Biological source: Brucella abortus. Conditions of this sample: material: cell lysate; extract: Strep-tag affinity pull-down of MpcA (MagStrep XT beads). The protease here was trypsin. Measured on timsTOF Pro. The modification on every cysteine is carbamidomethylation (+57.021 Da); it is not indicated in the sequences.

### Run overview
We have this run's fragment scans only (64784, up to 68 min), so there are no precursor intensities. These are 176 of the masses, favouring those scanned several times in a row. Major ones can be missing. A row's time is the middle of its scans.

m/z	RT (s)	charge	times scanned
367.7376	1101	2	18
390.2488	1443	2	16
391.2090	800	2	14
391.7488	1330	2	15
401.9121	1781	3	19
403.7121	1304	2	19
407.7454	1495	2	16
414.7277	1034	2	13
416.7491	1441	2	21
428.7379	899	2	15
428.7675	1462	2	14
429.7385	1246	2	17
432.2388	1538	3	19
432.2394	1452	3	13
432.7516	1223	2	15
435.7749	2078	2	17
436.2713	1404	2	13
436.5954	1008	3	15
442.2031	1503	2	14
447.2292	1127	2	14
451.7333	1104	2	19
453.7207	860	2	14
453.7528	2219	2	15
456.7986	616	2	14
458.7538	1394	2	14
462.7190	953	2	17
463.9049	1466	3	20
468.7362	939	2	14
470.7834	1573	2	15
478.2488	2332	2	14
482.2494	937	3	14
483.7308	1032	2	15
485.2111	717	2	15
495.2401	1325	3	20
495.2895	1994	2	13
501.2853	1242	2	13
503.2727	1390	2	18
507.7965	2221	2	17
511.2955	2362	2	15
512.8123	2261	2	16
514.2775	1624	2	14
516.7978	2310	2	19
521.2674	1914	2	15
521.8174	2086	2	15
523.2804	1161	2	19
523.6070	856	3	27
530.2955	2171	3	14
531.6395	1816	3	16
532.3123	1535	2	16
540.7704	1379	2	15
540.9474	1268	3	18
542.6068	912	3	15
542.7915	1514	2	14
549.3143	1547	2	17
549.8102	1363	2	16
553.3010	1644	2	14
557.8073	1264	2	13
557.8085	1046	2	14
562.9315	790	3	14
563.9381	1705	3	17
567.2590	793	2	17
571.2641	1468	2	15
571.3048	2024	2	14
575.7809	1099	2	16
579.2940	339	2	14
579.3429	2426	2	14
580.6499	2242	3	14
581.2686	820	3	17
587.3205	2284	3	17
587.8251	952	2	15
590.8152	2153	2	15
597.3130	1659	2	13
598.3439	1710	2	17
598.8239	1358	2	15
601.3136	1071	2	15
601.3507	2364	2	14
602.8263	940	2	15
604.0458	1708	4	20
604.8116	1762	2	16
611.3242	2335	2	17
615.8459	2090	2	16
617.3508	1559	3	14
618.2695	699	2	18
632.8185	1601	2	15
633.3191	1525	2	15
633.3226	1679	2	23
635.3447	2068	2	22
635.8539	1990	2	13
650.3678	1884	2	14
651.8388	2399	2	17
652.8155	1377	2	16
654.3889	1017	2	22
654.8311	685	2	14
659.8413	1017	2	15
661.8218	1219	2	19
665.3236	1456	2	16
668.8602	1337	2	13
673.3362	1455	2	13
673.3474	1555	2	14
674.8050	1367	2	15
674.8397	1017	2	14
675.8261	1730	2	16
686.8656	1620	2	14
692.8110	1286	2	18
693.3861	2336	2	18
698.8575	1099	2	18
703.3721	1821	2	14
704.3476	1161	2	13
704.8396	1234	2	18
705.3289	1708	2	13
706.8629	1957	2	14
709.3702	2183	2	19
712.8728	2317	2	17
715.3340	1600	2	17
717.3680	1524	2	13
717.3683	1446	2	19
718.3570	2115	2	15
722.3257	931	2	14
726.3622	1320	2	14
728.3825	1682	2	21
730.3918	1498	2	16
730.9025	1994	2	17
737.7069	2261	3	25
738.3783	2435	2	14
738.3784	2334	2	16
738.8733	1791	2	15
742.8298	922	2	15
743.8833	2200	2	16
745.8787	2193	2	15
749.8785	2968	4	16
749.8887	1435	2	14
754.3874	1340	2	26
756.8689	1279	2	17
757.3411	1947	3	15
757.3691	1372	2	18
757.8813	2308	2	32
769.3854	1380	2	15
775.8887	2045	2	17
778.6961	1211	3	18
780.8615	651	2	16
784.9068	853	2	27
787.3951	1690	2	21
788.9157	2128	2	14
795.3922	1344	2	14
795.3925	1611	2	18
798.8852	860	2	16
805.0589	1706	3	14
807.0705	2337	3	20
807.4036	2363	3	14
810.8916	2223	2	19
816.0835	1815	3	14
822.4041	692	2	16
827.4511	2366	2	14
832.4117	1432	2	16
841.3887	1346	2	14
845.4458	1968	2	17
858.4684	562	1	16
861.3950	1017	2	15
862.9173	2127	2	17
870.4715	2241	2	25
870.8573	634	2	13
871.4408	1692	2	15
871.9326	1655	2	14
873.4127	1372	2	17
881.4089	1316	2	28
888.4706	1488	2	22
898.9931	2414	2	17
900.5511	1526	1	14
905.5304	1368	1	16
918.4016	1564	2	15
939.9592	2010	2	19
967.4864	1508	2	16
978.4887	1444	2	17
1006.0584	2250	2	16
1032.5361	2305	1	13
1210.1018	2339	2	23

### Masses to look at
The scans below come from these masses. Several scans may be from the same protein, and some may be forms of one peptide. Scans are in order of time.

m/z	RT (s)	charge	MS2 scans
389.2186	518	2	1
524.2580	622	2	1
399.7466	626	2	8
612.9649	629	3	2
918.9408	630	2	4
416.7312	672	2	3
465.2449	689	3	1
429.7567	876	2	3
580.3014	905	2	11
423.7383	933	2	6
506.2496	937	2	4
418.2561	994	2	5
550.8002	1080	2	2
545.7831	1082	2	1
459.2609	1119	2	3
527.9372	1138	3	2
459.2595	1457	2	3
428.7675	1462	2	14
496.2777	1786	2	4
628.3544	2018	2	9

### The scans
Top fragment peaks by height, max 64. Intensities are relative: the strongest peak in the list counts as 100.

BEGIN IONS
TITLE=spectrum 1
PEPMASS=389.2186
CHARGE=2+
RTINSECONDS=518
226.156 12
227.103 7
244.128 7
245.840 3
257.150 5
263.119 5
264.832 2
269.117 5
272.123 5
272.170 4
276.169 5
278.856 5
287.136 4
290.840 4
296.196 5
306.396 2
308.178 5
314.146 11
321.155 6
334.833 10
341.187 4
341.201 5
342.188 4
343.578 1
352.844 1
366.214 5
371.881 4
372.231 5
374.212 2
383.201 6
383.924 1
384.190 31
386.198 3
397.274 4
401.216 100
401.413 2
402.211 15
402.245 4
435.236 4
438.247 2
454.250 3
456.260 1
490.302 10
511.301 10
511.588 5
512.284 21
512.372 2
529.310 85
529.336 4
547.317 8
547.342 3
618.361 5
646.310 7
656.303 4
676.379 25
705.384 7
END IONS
Interpreted peaks: nothing assigned
What it could be: not identified

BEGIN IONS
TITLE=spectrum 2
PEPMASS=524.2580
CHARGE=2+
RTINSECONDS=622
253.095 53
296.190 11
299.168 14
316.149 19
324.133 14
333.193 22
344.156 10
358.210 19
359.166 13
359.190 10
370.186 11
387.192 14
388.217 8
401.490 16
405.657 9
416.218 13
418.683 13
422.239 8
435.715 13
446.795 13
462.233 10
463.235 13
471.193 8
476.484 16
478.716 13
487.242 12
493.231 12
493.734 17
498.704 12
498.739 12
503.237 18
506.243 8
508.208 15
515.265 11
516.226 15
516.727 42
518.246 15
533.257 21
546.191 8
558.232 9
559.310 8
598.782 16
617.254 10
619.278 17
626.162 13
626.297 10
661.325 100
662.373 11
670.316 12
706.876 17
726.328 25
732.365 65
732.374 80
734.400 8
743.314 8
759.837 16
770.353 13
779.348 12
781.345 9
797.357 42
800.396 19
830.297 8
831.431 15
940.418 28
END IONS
Interpreted peaks:
333.193	y3 +ASR
462.233	y4 +E
661.325	y6 +QA
732.365	y7 +A
831.431	y8 +V
416.218	y8(2+)
316.149	b3 +TDV
387.192	b4 +A
515.265	y5-18
359.190	a4
What it could be:
- TDVAQAEASR, very strong

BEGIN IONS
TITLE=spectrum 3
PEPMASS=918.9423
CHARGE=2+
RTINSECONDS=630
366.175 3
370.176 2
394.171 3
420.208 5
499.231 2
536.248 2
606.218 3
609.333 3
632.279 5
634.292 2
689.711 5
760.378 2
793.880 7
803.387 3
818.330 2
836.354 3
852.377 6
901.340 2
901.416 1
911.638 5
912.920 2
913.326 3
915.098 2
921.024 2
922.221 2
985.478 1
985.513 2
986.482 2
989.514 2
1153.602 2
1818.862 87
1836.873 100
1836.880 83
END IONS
Interpreted peaks:
420.208	y4
632.279	y6 +PD
760.378	y7 +K
985.478	y9 +PQ
1153.602	y11 +PA
852.377	b9
394.171	b4-17
What it could be:
- QPANSDAPAPQKPDADSK, strong

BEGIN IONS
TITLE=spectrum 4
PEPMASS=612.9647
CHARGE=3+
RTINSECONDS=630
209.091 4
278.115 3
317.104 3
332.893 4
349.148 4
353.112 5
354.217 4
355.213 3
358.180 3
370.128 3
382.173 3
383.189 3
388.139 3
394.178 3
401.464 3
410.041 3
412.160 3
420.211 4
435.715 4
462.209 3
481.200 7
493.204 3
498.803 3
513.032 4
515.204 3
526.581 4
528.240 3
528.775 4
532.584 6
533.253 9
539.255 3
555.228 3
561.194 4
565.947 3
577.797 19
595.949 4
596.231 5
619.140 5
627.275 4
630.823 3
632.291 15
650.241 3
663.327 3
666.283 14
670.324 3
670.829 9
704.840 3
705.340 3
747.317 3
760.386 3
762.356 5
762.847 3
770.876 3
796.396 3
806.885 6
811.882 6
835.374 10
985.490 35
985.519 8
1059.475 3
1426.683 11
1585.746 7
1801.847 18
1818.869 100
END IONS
The same neutral mass as scan 3, at another charge and at about the same time. Shared peaks include that scan's y4, y6, y7 and y9.
Interpreted peaks:
420.211	y4
632.291	y6 +PD
760.386	y7 +K
985.490	y9 +PQ
528.775	y10(2+) +A
670.324	y13(2+) +DAP
1426.683	y14 +S
770.876	y15(2+) +N
435.715	y8-18(2+)
704.840	y14-18(2+)
705.340	y14-17(2+)
762.356	y15-17(2+)
209.091	b2-17
394.178	b4-17
481.200	b5-17
596.231	b6-17
666.283	b7-18
835.374	b9-17
1059.475	b11-18
1585.746	b16-18
354.217	int. PQK
What it could be:
- QPANSDAPAPQKPDADSK, strong

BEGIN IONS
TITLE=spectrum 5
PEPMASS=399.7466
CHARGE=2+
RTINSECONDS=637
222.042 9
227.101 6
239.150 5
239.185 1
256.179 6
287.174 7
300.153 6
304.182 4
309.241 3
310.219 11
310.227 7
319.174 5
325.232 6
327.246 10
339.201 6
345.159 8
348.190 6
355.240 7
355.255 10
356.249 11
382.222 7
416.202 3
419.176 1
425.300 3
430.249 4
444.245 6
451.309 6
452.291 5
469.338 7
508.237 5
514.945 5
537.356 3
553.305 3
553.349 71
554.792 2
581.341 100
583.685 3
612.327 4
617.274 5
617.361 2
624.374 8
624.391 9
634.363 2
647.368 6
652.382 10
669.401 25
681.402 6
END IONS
Interpreted peaks:
444.245	y4
256.179	b2 +VR
355.240	b3 +V
452.291	b4 +P
581.341	b5 +E
652.382	b6 +A
681.402	y6-18
239.150	b2-17
634.363	b6-18
327.246	a3
553.349	a5
What it could be:
- VRVPEAK, strong

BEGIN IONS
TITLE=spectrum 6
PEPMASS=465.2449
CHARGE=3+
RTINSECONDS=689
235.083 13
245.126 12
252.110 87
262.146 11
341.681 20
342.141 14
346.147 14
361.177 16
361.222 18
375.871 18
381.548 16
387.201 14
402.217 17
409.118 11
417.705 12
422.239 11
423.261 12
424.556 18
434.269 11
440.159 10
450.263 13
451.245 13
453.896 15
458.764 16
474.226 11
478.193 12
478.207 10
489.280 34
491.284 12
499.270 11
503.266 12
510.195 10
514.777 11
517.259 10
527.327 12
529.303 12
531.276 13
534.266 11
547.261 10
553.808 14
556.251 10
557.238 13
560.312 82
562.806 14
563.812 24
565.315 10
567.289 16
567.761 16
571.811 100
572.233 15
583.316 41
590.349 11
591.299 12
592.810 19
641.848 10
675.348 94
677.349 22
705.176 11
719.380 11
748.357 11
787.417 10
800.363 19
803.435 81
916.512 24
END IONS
Interpreted peaks:
262.146	y2 +SR
361.222	y3 +V
489.280	y4 +Q
560.312	y5 +A
675.348	y6 +D
803.435	y7 +K
402.217	y7(2+)
916.512	y8 +L
458.764	y8(2+)
571.811	y10(2+) +PE
252.110	b2 +NH
478.207	b4 +PE
591.299	b5 +L
719.380	b6 +K
417.705	b7(2+) +D
517.259	b9(2+) +AQ
245.126	y2-17
514.777	y9-17(2+)
562.806	y10-18(2+)
235.083	b2-17
What it could be:
- NHPELKDAQVSR, very strong

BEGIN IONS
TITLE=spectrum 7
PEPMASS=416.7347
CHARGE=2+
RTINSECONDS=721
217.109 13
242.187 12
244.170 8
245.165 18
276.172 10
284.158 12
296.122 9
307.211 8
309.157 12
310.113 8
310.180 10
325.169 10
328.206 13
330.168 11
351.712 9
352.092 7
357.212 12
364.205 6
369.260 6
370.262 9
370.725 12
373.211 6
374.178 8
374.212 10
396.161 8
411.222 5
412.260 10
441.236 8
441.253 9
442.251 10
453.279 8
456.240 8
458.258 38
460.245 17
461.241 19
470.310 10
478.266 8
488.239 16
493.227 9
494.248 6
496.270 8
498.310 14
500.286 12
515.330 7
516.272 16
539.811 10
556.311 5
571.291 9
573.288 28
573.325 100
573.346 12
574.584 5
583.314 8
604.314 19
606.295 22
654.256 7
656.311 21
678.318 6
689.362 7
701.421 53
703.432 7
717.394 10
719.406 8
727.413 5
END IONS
Interpreted peaks:
244.170	y2 +PK
373.211	y3 +E
460.245	y4 +S
573.325	y5 +L
701.421	y6 +K
556.311	y5-17
442.251	b4-18
571.291	b5-18
330.168	int. LSE
What it could be:
- MKLSEPK, very strong

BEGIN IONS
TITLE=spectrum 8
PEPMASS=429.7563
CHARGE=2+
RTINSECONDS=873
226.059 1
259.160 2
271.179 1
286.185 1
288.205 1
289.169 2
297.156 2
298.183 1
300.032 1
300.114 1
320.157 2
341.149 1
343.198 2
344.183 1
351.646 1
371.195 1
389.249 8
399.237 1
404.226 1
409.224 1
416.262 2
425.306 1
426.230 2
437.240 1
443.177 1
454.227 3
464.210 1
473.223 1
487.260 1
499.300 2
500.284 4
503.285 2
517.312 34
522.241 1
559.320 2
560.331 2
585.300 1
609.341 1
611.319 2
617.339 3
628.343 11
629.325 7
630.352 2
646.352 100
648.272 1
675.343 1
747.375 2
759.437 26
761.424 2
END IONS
Interpreted peaks:
288.205	y2 +IR
389.249	y3 +T
517.312	y4 +Q
259.160	y4(2+)
646.352	y5 +E
759.437	y6 +I
271.179	y2-17
499.300	y4-18
500.284	y4-17
628.343	y5-18
629.325	y5-17
343.198	int. QTI
371.195	int. IEQ
What it could be:
- VIEQTIR, very strong

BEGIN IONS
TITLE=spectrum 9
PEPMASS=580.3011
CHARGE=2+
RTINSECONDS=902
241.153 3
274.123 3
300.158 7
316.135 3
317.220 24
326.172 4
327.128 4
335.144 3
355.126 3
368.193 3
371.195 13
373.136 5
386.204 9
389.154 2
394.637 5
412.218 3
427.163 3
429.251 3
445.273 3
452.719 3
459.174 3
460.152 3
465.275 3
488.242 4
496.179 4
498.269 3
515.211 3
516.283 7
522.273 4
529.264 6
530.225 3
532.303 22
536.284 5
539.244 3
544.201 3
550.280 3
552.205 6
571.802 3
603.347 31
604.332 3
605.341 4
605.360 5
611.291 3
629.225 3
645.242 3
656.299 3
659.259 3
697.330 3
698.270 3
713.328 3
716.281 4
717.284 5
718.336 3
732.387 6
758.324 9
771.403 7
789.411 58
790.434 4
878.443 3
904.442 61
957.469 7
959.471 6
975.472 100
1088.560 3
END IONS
Interpreted peaks:
317.220	y3 +GIK
445.273	y4 +Q
532.303	y5 +S
603.347	y6 +A
732.387	y7 +E
789.411	y8 +G
904.442	y9 +D
452.719	y9(2+)
975.472	y10 +A
488.242	y10(2+)
1088.560	y11 +I
371.195	b4
771.403	y8-18
386.204	y8-18(2+)
957.469	y10-18
539.244	b6-18
300.158	int. IAD
373.136	int. ADGE
What it could be:
- AIADGEASQGIK, very strong

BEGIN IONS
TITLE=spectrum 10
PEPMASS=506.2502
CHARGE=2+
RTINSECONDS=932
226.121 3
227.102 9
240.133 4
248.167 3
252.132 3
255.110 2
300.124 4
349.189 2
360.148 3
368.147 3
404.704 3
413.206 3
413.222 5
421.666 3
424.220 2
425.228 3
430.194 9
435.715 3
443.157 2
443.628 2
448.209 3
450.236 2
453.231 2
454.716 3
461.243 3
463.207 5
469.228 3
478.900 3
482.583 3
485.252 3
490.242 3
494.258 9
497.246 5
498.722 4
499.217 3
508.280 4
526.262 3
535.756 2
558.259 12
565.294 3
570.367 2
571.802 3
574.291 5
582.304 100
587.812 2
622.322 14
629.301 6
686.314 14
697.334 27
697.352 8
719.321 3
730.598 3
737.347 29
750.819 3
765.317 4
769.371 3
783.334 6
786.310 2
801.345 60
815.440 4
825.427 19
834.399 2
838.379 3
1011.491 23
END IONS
Interpreted peaks:
485.252	y3 +FYR
582.304	y4 +P
697.334	y5 +D
825.427	y6 +K
430.194	b4
404.704	y6-17(2+)
469.228	y7-17(2+)
497.246	parent-18(2+)
1011.491	parent
What it could be:
- GEKDPFYR, very strong

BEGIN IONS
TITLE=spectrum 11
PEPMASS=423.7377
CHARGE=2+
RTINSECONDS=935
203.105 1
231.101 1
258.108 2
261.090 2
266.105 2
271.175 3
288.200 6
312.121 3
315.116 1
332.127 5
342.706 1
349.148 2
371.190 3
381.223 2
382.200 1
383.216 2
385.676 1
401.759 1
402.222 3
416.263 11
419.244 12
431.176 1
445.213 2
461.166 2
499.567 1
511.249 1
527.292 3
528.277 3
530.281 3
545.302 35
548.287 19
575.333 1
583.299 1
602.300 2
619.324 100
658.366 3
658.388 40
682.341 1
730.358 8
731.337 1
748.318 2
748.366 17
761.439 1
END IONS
Interpreted peaks:
288.200	y2 +IR
416.263	y3 +Q
545.302	y4 +E
658.388	y5 +I
271.175	y2-17
527.292	y4-18
528.277	y4-17
371.190	int. IEQ
What it could be:
- STIEQIR, very strong

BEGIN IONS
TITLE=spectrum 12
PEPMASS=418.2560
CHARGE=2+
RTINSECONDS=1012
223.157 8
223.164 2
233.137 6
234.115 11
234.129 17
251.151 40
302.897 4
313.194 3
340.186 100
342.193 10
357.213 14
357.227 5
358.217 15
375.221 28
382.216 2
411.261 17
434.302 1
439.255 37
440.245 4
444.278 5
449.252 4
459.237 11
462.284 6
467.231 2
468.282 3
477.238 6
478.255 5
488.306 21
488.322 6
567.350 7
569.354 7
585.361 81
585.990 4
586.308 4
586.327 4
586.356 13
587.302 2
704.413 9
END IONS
Interpreted peaks:
375.221	y3 +EVK
488.306	y4 +L
585.361	y5 +P
251.151	b2 +LH
357.213	y3-18
567.350	y5-18
704.413	y6-18
233.137	b2-18
223.157	a2
340.186	int. PLE
439.255	int. PLEV
What it could be:
- LHPLEVK, strong

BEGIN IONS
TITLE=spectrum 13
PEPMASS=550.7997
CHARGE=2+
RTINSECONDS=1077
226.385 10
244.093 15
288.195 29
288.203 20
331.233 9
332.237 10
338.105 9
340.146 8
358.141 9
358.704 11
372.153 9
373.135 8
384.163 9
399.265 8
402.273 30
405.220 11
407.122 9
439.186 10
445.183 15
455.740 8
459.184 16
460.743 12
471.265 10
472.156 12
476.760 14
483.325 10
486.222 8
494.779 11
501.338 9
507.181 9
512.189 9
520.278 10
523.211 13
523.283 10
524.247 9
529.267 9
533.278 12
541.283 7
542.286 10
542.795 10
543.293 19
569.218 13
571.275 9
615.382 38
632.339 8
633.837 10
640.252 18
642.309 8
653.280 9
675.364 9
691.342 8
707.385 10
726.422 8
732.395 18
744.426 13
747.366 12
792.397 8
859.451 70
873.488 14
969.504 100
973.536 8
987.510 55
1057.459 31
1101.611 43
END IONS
Interpreted peaks:
331.233	y3 +IAK
402.273	y4 +A
501.338	y5 +V
615.382	y6 +N
744.426	y7 +E
859.451	y8 +D
987.510	y9 +Q
486.222	b4
969.504	y9-18
340.146	b3-17
542.286	parent-17(2+)
373.135	int. QDE
What it could be:
- IQDENVAIAK, very strong

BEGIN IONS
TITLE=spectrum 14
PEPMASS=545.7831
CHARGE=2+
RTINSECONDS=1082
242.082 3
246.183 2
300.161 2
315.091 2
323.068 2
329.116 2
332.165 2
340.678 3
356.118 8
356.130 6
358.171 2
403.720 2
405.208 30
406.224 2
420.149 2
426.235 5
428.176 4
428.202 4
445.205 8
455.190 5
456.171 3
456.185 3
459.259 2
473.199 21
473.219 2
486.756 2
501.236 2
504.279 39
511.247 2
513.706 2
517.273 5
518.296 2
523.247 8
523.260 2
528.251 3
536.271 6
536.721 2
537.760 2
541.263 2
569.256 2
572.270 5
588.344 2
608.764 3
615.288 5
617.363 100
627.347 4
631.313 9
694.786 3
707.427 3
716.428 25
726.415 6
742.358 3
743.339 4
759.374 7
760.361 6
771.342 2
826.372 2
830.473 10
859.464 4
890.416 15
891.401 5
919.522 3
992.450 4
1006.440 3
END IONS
Interpreted peaks:
405.208	y3 +TER
504.279	y4 +V
617.363	y5 +I
716.428	y6 +V
830.473	y7 +N
459.259	y8(2+) +S
473.199	b5
356.118	b4-18
455.190	b5-18
456.171	b5-17
569.256	b6-17
445.205	a5
536.271	parent-18(2+)
358.171	int. GSNV
What it could be:
- DGSNVIVTER picked at isotope +1, strong
Looks chimeric with: VTMQNLNDR, charge 2, m/z 545.77; its peaks: b3 332.165, y4 517.273, y5 631.313, y6 759.374, y7 890.416

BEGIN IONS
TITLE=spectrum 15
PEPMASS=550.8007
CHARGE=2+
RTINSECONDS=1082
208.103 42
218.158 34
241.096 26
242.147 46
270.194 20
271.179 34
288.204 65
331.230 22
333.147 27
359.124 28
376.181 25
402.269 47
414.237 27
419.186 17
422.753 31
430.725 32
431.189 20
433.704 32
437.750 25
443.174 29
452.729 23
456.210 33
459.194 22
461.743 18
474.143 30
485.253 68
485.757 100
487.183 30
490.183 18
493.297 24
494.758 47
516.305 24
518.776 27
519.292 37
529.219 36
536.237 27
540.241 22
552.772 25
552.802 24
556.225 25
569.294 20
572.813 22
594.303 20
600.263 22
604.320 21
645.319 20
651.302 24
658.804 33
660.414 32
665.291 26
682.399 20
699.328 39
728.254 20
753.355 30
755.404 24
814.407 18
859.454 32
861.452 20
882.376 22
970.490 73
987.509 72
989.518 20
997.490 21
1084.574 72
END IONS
Same precursor as scan 13 and at about the same time. Shared peaks include that scan's y3, y4, y8 and y9.
Interpreted peaks:
331.230	y3 +IAK
402.269	y4 +A
859.454	y8
987.509	y9 +Q
242.147	b2 +IQ
600.263	b5 +DEN
699.328	b6 +V
970.490	y9-17
485.253	y9-18(2+)
753.355	b7-17
What it could be:
- IQDENVAIAK, very strong

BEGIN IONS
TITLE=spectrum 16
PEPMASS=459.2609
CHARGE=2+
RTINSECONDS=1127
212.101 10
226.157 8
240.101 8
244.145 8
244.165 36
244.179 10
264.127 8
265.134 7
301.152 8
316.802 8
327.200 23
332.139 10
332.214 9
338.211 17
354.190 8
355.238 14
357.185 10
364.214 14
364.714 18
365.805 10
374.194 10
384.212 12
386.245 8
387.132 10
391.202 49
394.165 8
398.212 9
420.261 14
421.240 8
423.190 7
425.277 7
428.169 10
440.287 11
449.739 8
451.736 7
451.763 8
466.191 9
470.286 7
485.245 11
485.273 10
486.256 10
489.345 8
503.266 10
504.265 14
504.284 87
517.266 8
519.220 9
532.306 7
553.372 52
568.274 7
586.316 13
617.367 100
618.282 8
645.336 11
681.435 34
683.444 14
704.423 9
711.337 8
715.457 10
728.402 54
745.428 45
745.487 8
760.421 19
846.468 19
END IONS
Interpreted peaks:
244.165	y2 +PK
391.202	y3 +M[+15.9949]
504.284	y4 +L
617.367	y5 +L
745.428	y6 +Q
846.468	y7 +T
301.152	b3 +ATQ
226.157	y2-18
327.200	y3-64
440.287	y4-64
553.372	y5-64
728.402	y6-17
What it could be:
- ATQLLM[+15.9949]PK, very strong

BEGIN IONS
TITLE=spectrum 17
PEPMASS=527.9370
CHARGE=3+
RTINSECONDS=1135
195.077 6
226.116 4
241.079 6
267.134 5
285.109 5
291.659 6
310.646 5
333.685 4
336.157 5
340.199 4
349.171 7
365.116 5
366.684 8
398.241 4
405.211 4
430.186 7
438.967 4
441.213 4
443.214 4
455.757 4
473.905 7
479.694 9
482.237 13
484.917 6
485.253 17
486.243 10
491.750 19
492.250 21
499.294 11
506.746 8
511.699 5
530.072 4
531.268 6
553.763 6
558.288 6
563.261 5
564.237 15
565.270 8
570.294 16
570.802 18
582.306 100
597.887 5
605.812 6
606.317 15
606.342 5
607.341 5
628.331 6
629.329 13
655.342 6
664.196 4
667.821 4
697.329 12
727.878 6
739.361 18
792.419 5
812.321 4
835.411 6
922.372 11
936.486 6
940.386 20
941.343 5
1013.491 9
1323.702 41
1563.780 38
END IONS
Against scan 10, this peptide measures about 570.30 Da heavier. Shared peaks include scan 10's y3, y4 and y5.
Interpreted peaks:
485.253	y3 +FYR
582.306	y4 +P
291.659	y4(2+)
697.329	y5 +D
349.171	y5(2+)
570.294	y9(2+)
605.812	y10(2+) +A
1323.702	y11 +I
443.214	b4
628.331	b6 +KG
565.270	y4-17
241.079	b2-18
739.361	b7-18
491.750	b9-18(2+)
492.250	b9-18(2+) isotope
What it could be:
- EEIAKGEKDPFYR, very strong

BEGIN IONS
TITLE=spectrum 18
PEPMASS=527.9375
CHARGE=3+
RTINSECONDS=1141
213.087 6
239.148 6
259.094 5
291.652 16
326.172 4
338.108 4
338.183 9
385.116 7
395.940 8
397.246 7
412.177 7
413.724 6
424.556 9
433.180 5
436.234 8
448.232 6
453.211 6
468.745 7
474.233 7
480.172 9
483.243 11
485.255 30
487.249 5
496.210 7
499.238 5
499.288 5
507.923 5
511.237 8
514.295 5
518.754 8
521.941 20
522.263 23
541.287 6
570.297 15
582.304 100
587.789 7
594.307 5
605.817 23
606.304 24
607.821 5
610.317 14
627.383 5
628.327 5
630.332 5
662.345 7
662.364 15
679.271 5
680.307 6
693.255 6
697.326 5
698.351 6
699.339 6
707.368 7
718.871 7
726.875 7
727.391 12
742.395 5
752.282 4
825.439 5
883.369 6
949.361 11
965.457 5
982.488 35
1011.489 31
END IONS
Same precursor as scan 17 and at about the same time. The peaks in common include scan 17's b6, y3, y4, y4(2+), y5, y9(2+) and y10(2+).
Interpreted peaks:
338.183	y2 +YR
485.255	y3 +F
582.304	y4 +P
291.652	y4(2+)
697.326	y5 +D
825.439	y6 +K
1011.489	y8 +GE
570.297	y9(2+) +K
605.817	y10(2+) +A
662.364	y11(2+) +I
726.875	y12(2+) +E
259.094	b2 +EE
628.327	b6
680.307	y5-17
610.317	b6-18
982.488	b9-18
521.941	parent-18(3+)
522.263	parent-17(3+)
213.087	int. DP
What it could be:
- EEIAKGEKDPFYR, very strong

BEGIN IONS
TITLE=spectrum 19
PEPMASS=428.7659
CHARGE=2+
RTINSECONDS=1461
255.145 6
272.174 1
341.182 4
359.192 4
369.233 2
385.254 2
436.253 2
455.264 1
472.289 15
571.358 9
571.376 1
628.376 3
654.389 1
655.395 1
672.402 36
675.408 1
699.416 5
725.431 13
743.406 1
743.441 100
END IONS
Interpreted peaks: nothing assigned
What it could be: no confident match

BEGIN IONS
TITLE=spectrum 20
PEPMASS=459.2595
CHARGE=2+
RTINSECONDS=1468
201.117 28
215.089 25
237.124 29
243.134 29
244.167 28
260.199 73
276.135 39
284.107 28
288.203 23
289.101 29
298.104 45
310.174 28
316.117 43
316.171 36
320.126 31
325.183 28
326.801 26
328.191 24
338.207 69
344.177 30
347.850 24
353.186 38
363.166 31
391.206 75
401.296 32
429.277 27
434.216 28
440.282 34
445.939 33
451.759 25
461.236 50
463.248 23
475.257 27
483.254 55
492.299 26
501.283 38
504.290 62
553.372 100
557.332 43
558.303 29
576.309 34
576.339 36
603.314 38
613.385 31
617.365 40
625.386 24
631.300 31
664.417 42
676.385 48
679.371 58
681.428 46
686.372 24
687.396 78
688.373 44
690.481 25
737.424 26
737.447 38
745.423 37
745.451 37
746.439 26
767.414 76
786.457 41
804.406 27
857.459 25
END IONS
Same precursor as scan 16, but 6 min later. The peaks in common include that scan's y2, y3, y4, y5 and y6.
Interpreted peaks:
244.167	y2 +PK
391.206	y3 +M[+15.9949]
504.290	y4 +L
617.365	y5 +L
745.423	y6 +Q
553.372	y5-64
What it could be:
- ATQLLM[+15.9949]PK, strong

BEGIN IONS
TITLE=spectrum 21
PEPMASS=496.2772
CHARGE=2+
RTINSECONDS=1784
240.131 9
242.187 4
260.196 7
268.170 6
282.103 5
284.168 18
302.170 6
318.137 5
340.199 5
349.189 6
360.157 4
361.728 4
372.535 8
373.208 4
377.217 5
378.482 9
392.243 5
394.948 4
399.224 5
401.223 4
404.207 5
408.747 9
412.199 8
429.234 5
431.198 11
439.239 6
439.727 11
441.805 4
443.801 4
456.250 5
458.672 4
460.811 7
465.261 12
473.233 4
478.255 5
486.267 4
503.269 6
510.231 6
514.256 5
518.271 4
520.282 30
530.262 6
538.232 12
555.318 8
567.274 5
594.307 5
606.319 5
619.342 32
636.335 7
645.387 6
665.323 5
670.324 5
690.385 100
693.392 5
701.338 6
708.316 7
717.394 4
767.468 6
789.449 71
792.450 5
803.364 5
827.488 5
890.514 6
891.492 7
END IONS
Interpreted peaks:
260.196	y2 +LK
520.282	y4 +EM
619.342	y5 +V
690.385	y6 +A
789.449	y7 +V
890.514	y8 +T
302.170	b3 +TTV
373.208	b4 +A
242.187	y2-18
360.157	int. VEM
399.224	int. VAVE
431.198	int. AVEM
What it could be:
- TTVAVEMLK, very strong

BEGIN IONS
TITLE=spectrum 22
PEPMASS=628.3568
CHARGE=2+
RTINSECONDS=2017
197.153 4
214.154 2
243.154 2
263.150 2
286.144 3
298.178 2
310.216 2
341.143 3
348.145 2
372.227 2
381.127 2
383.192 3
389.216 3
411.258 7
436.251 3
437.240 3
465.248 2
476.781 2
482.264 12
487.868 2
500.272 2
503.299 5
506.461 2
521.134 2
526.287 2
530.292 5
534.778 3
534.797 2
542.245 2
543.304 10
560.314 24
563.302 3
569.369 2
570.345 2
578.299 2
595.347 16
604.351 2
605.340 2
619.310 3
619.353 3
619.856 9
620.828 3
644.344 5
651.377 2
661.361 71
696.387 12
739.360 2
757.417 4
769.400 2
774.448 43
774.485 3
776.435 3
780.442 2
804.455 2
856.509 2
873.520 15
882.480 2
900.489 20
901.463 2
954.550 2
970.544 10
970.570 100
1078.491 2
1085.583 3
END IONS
Interpreted peaks:
503.299	y4
560.314	y5 +G
661.361	y6 +T
774.448	y7 +I
873.520	y8 +V
970.570	y9 +P
1085.583	y10 +D
543.304	y10(2+)
286.144	b3 +GLD
383.192	b4 +P
482.264	b5 +V
595.347	b6 +I
696.387	b7 +T
644.344	y6-17
757.417	y7-17
476.781	y9-18(2+)
534.797	y10-17(2+)
619.353	parent-18(2+)
411.258	int. PVIT
What it could be:
- GLDPVITGQLSR, very strong

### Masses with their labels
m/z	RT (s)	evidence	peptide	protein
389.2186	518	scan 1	unknown	-
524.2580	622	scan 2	TDVAQAEASR	Outer membrane efflux family protein (Q57DG8)
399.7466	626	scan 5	VRVPEAK	Cytoplasmic protein (Q57BE3)
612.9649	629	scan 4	QPANSDAPAPQKPDADSK	accD
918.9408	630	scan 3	QPANSDAPAPQKPDADSK	accD
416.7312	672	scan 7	MKLSEPK	Cytoplasmic protein (Q57BE3)
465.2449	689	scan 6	NHPELKDAQVSR	Cytoplasmic protein (Q57BE3)
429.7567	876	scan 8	VIEQTIR	accD
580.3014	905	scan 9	AIADGEASQGIK	Cytoplasmic protein (Q57BE3)
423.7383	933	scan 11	STIEQIR	Cytoplasmic protein (Q57BE3)
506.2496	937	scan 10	GEKDPFYR	Cytoplasmic protein (Q57BE3)
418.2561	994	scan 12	LHPLEVK	Cytoplasmic protein (Q57BE3)
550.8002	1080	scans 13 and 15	IQDENVAIAK	Outer membrane efflux family protein (Q57DG8)
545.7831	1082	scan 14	DGSNVIVTER picked at isotope +1	DSG1 of Homo sapiens, a contaminant
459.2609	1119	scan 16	ATQLLM[+15.9949]PK	Cytoplasmic protein (Q57BE3)
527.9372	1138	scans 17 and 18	EEIAKGEKDPFYR	Cytoplasmic protein (Q57BE3)
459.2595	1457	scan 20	ATQLLM[+15.9949]PK	Cytoplasmic protein (Q57BE3)
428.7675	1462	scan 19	unknown	-
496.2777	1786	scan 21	TTVAVEMLK	accD
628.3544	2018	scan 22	GLDPVITGQLSR	Cytoplasmic protein (Q57BE3)

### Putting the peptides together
- Scans 2, 13 and 15: 2 peptides of Outer membrane efflux family protein (BruAb1_0954, Q57DG8). These scans cover residues 57-66 and 181-190 of its 456 residues.
- Scans 3, 4, 8 and 21: 3 peptides of Acetyl-coenzyme A carboxylase carboxyl transferase subunit beta (accD, Q57AF3). These scans cover residues 182-190, 234-240 and 282-299 of its 301 residues.
- Scans 5, 6, 7, 9, 10, 11, 12, 16, 17, 18, 20 and 22: 10 peptides of Cytoplasmic protein (BruAb1_1722, Q57BE3). These scans cover residues 2-9, 32-89, 114-125 and 132-138 of its 229 residues.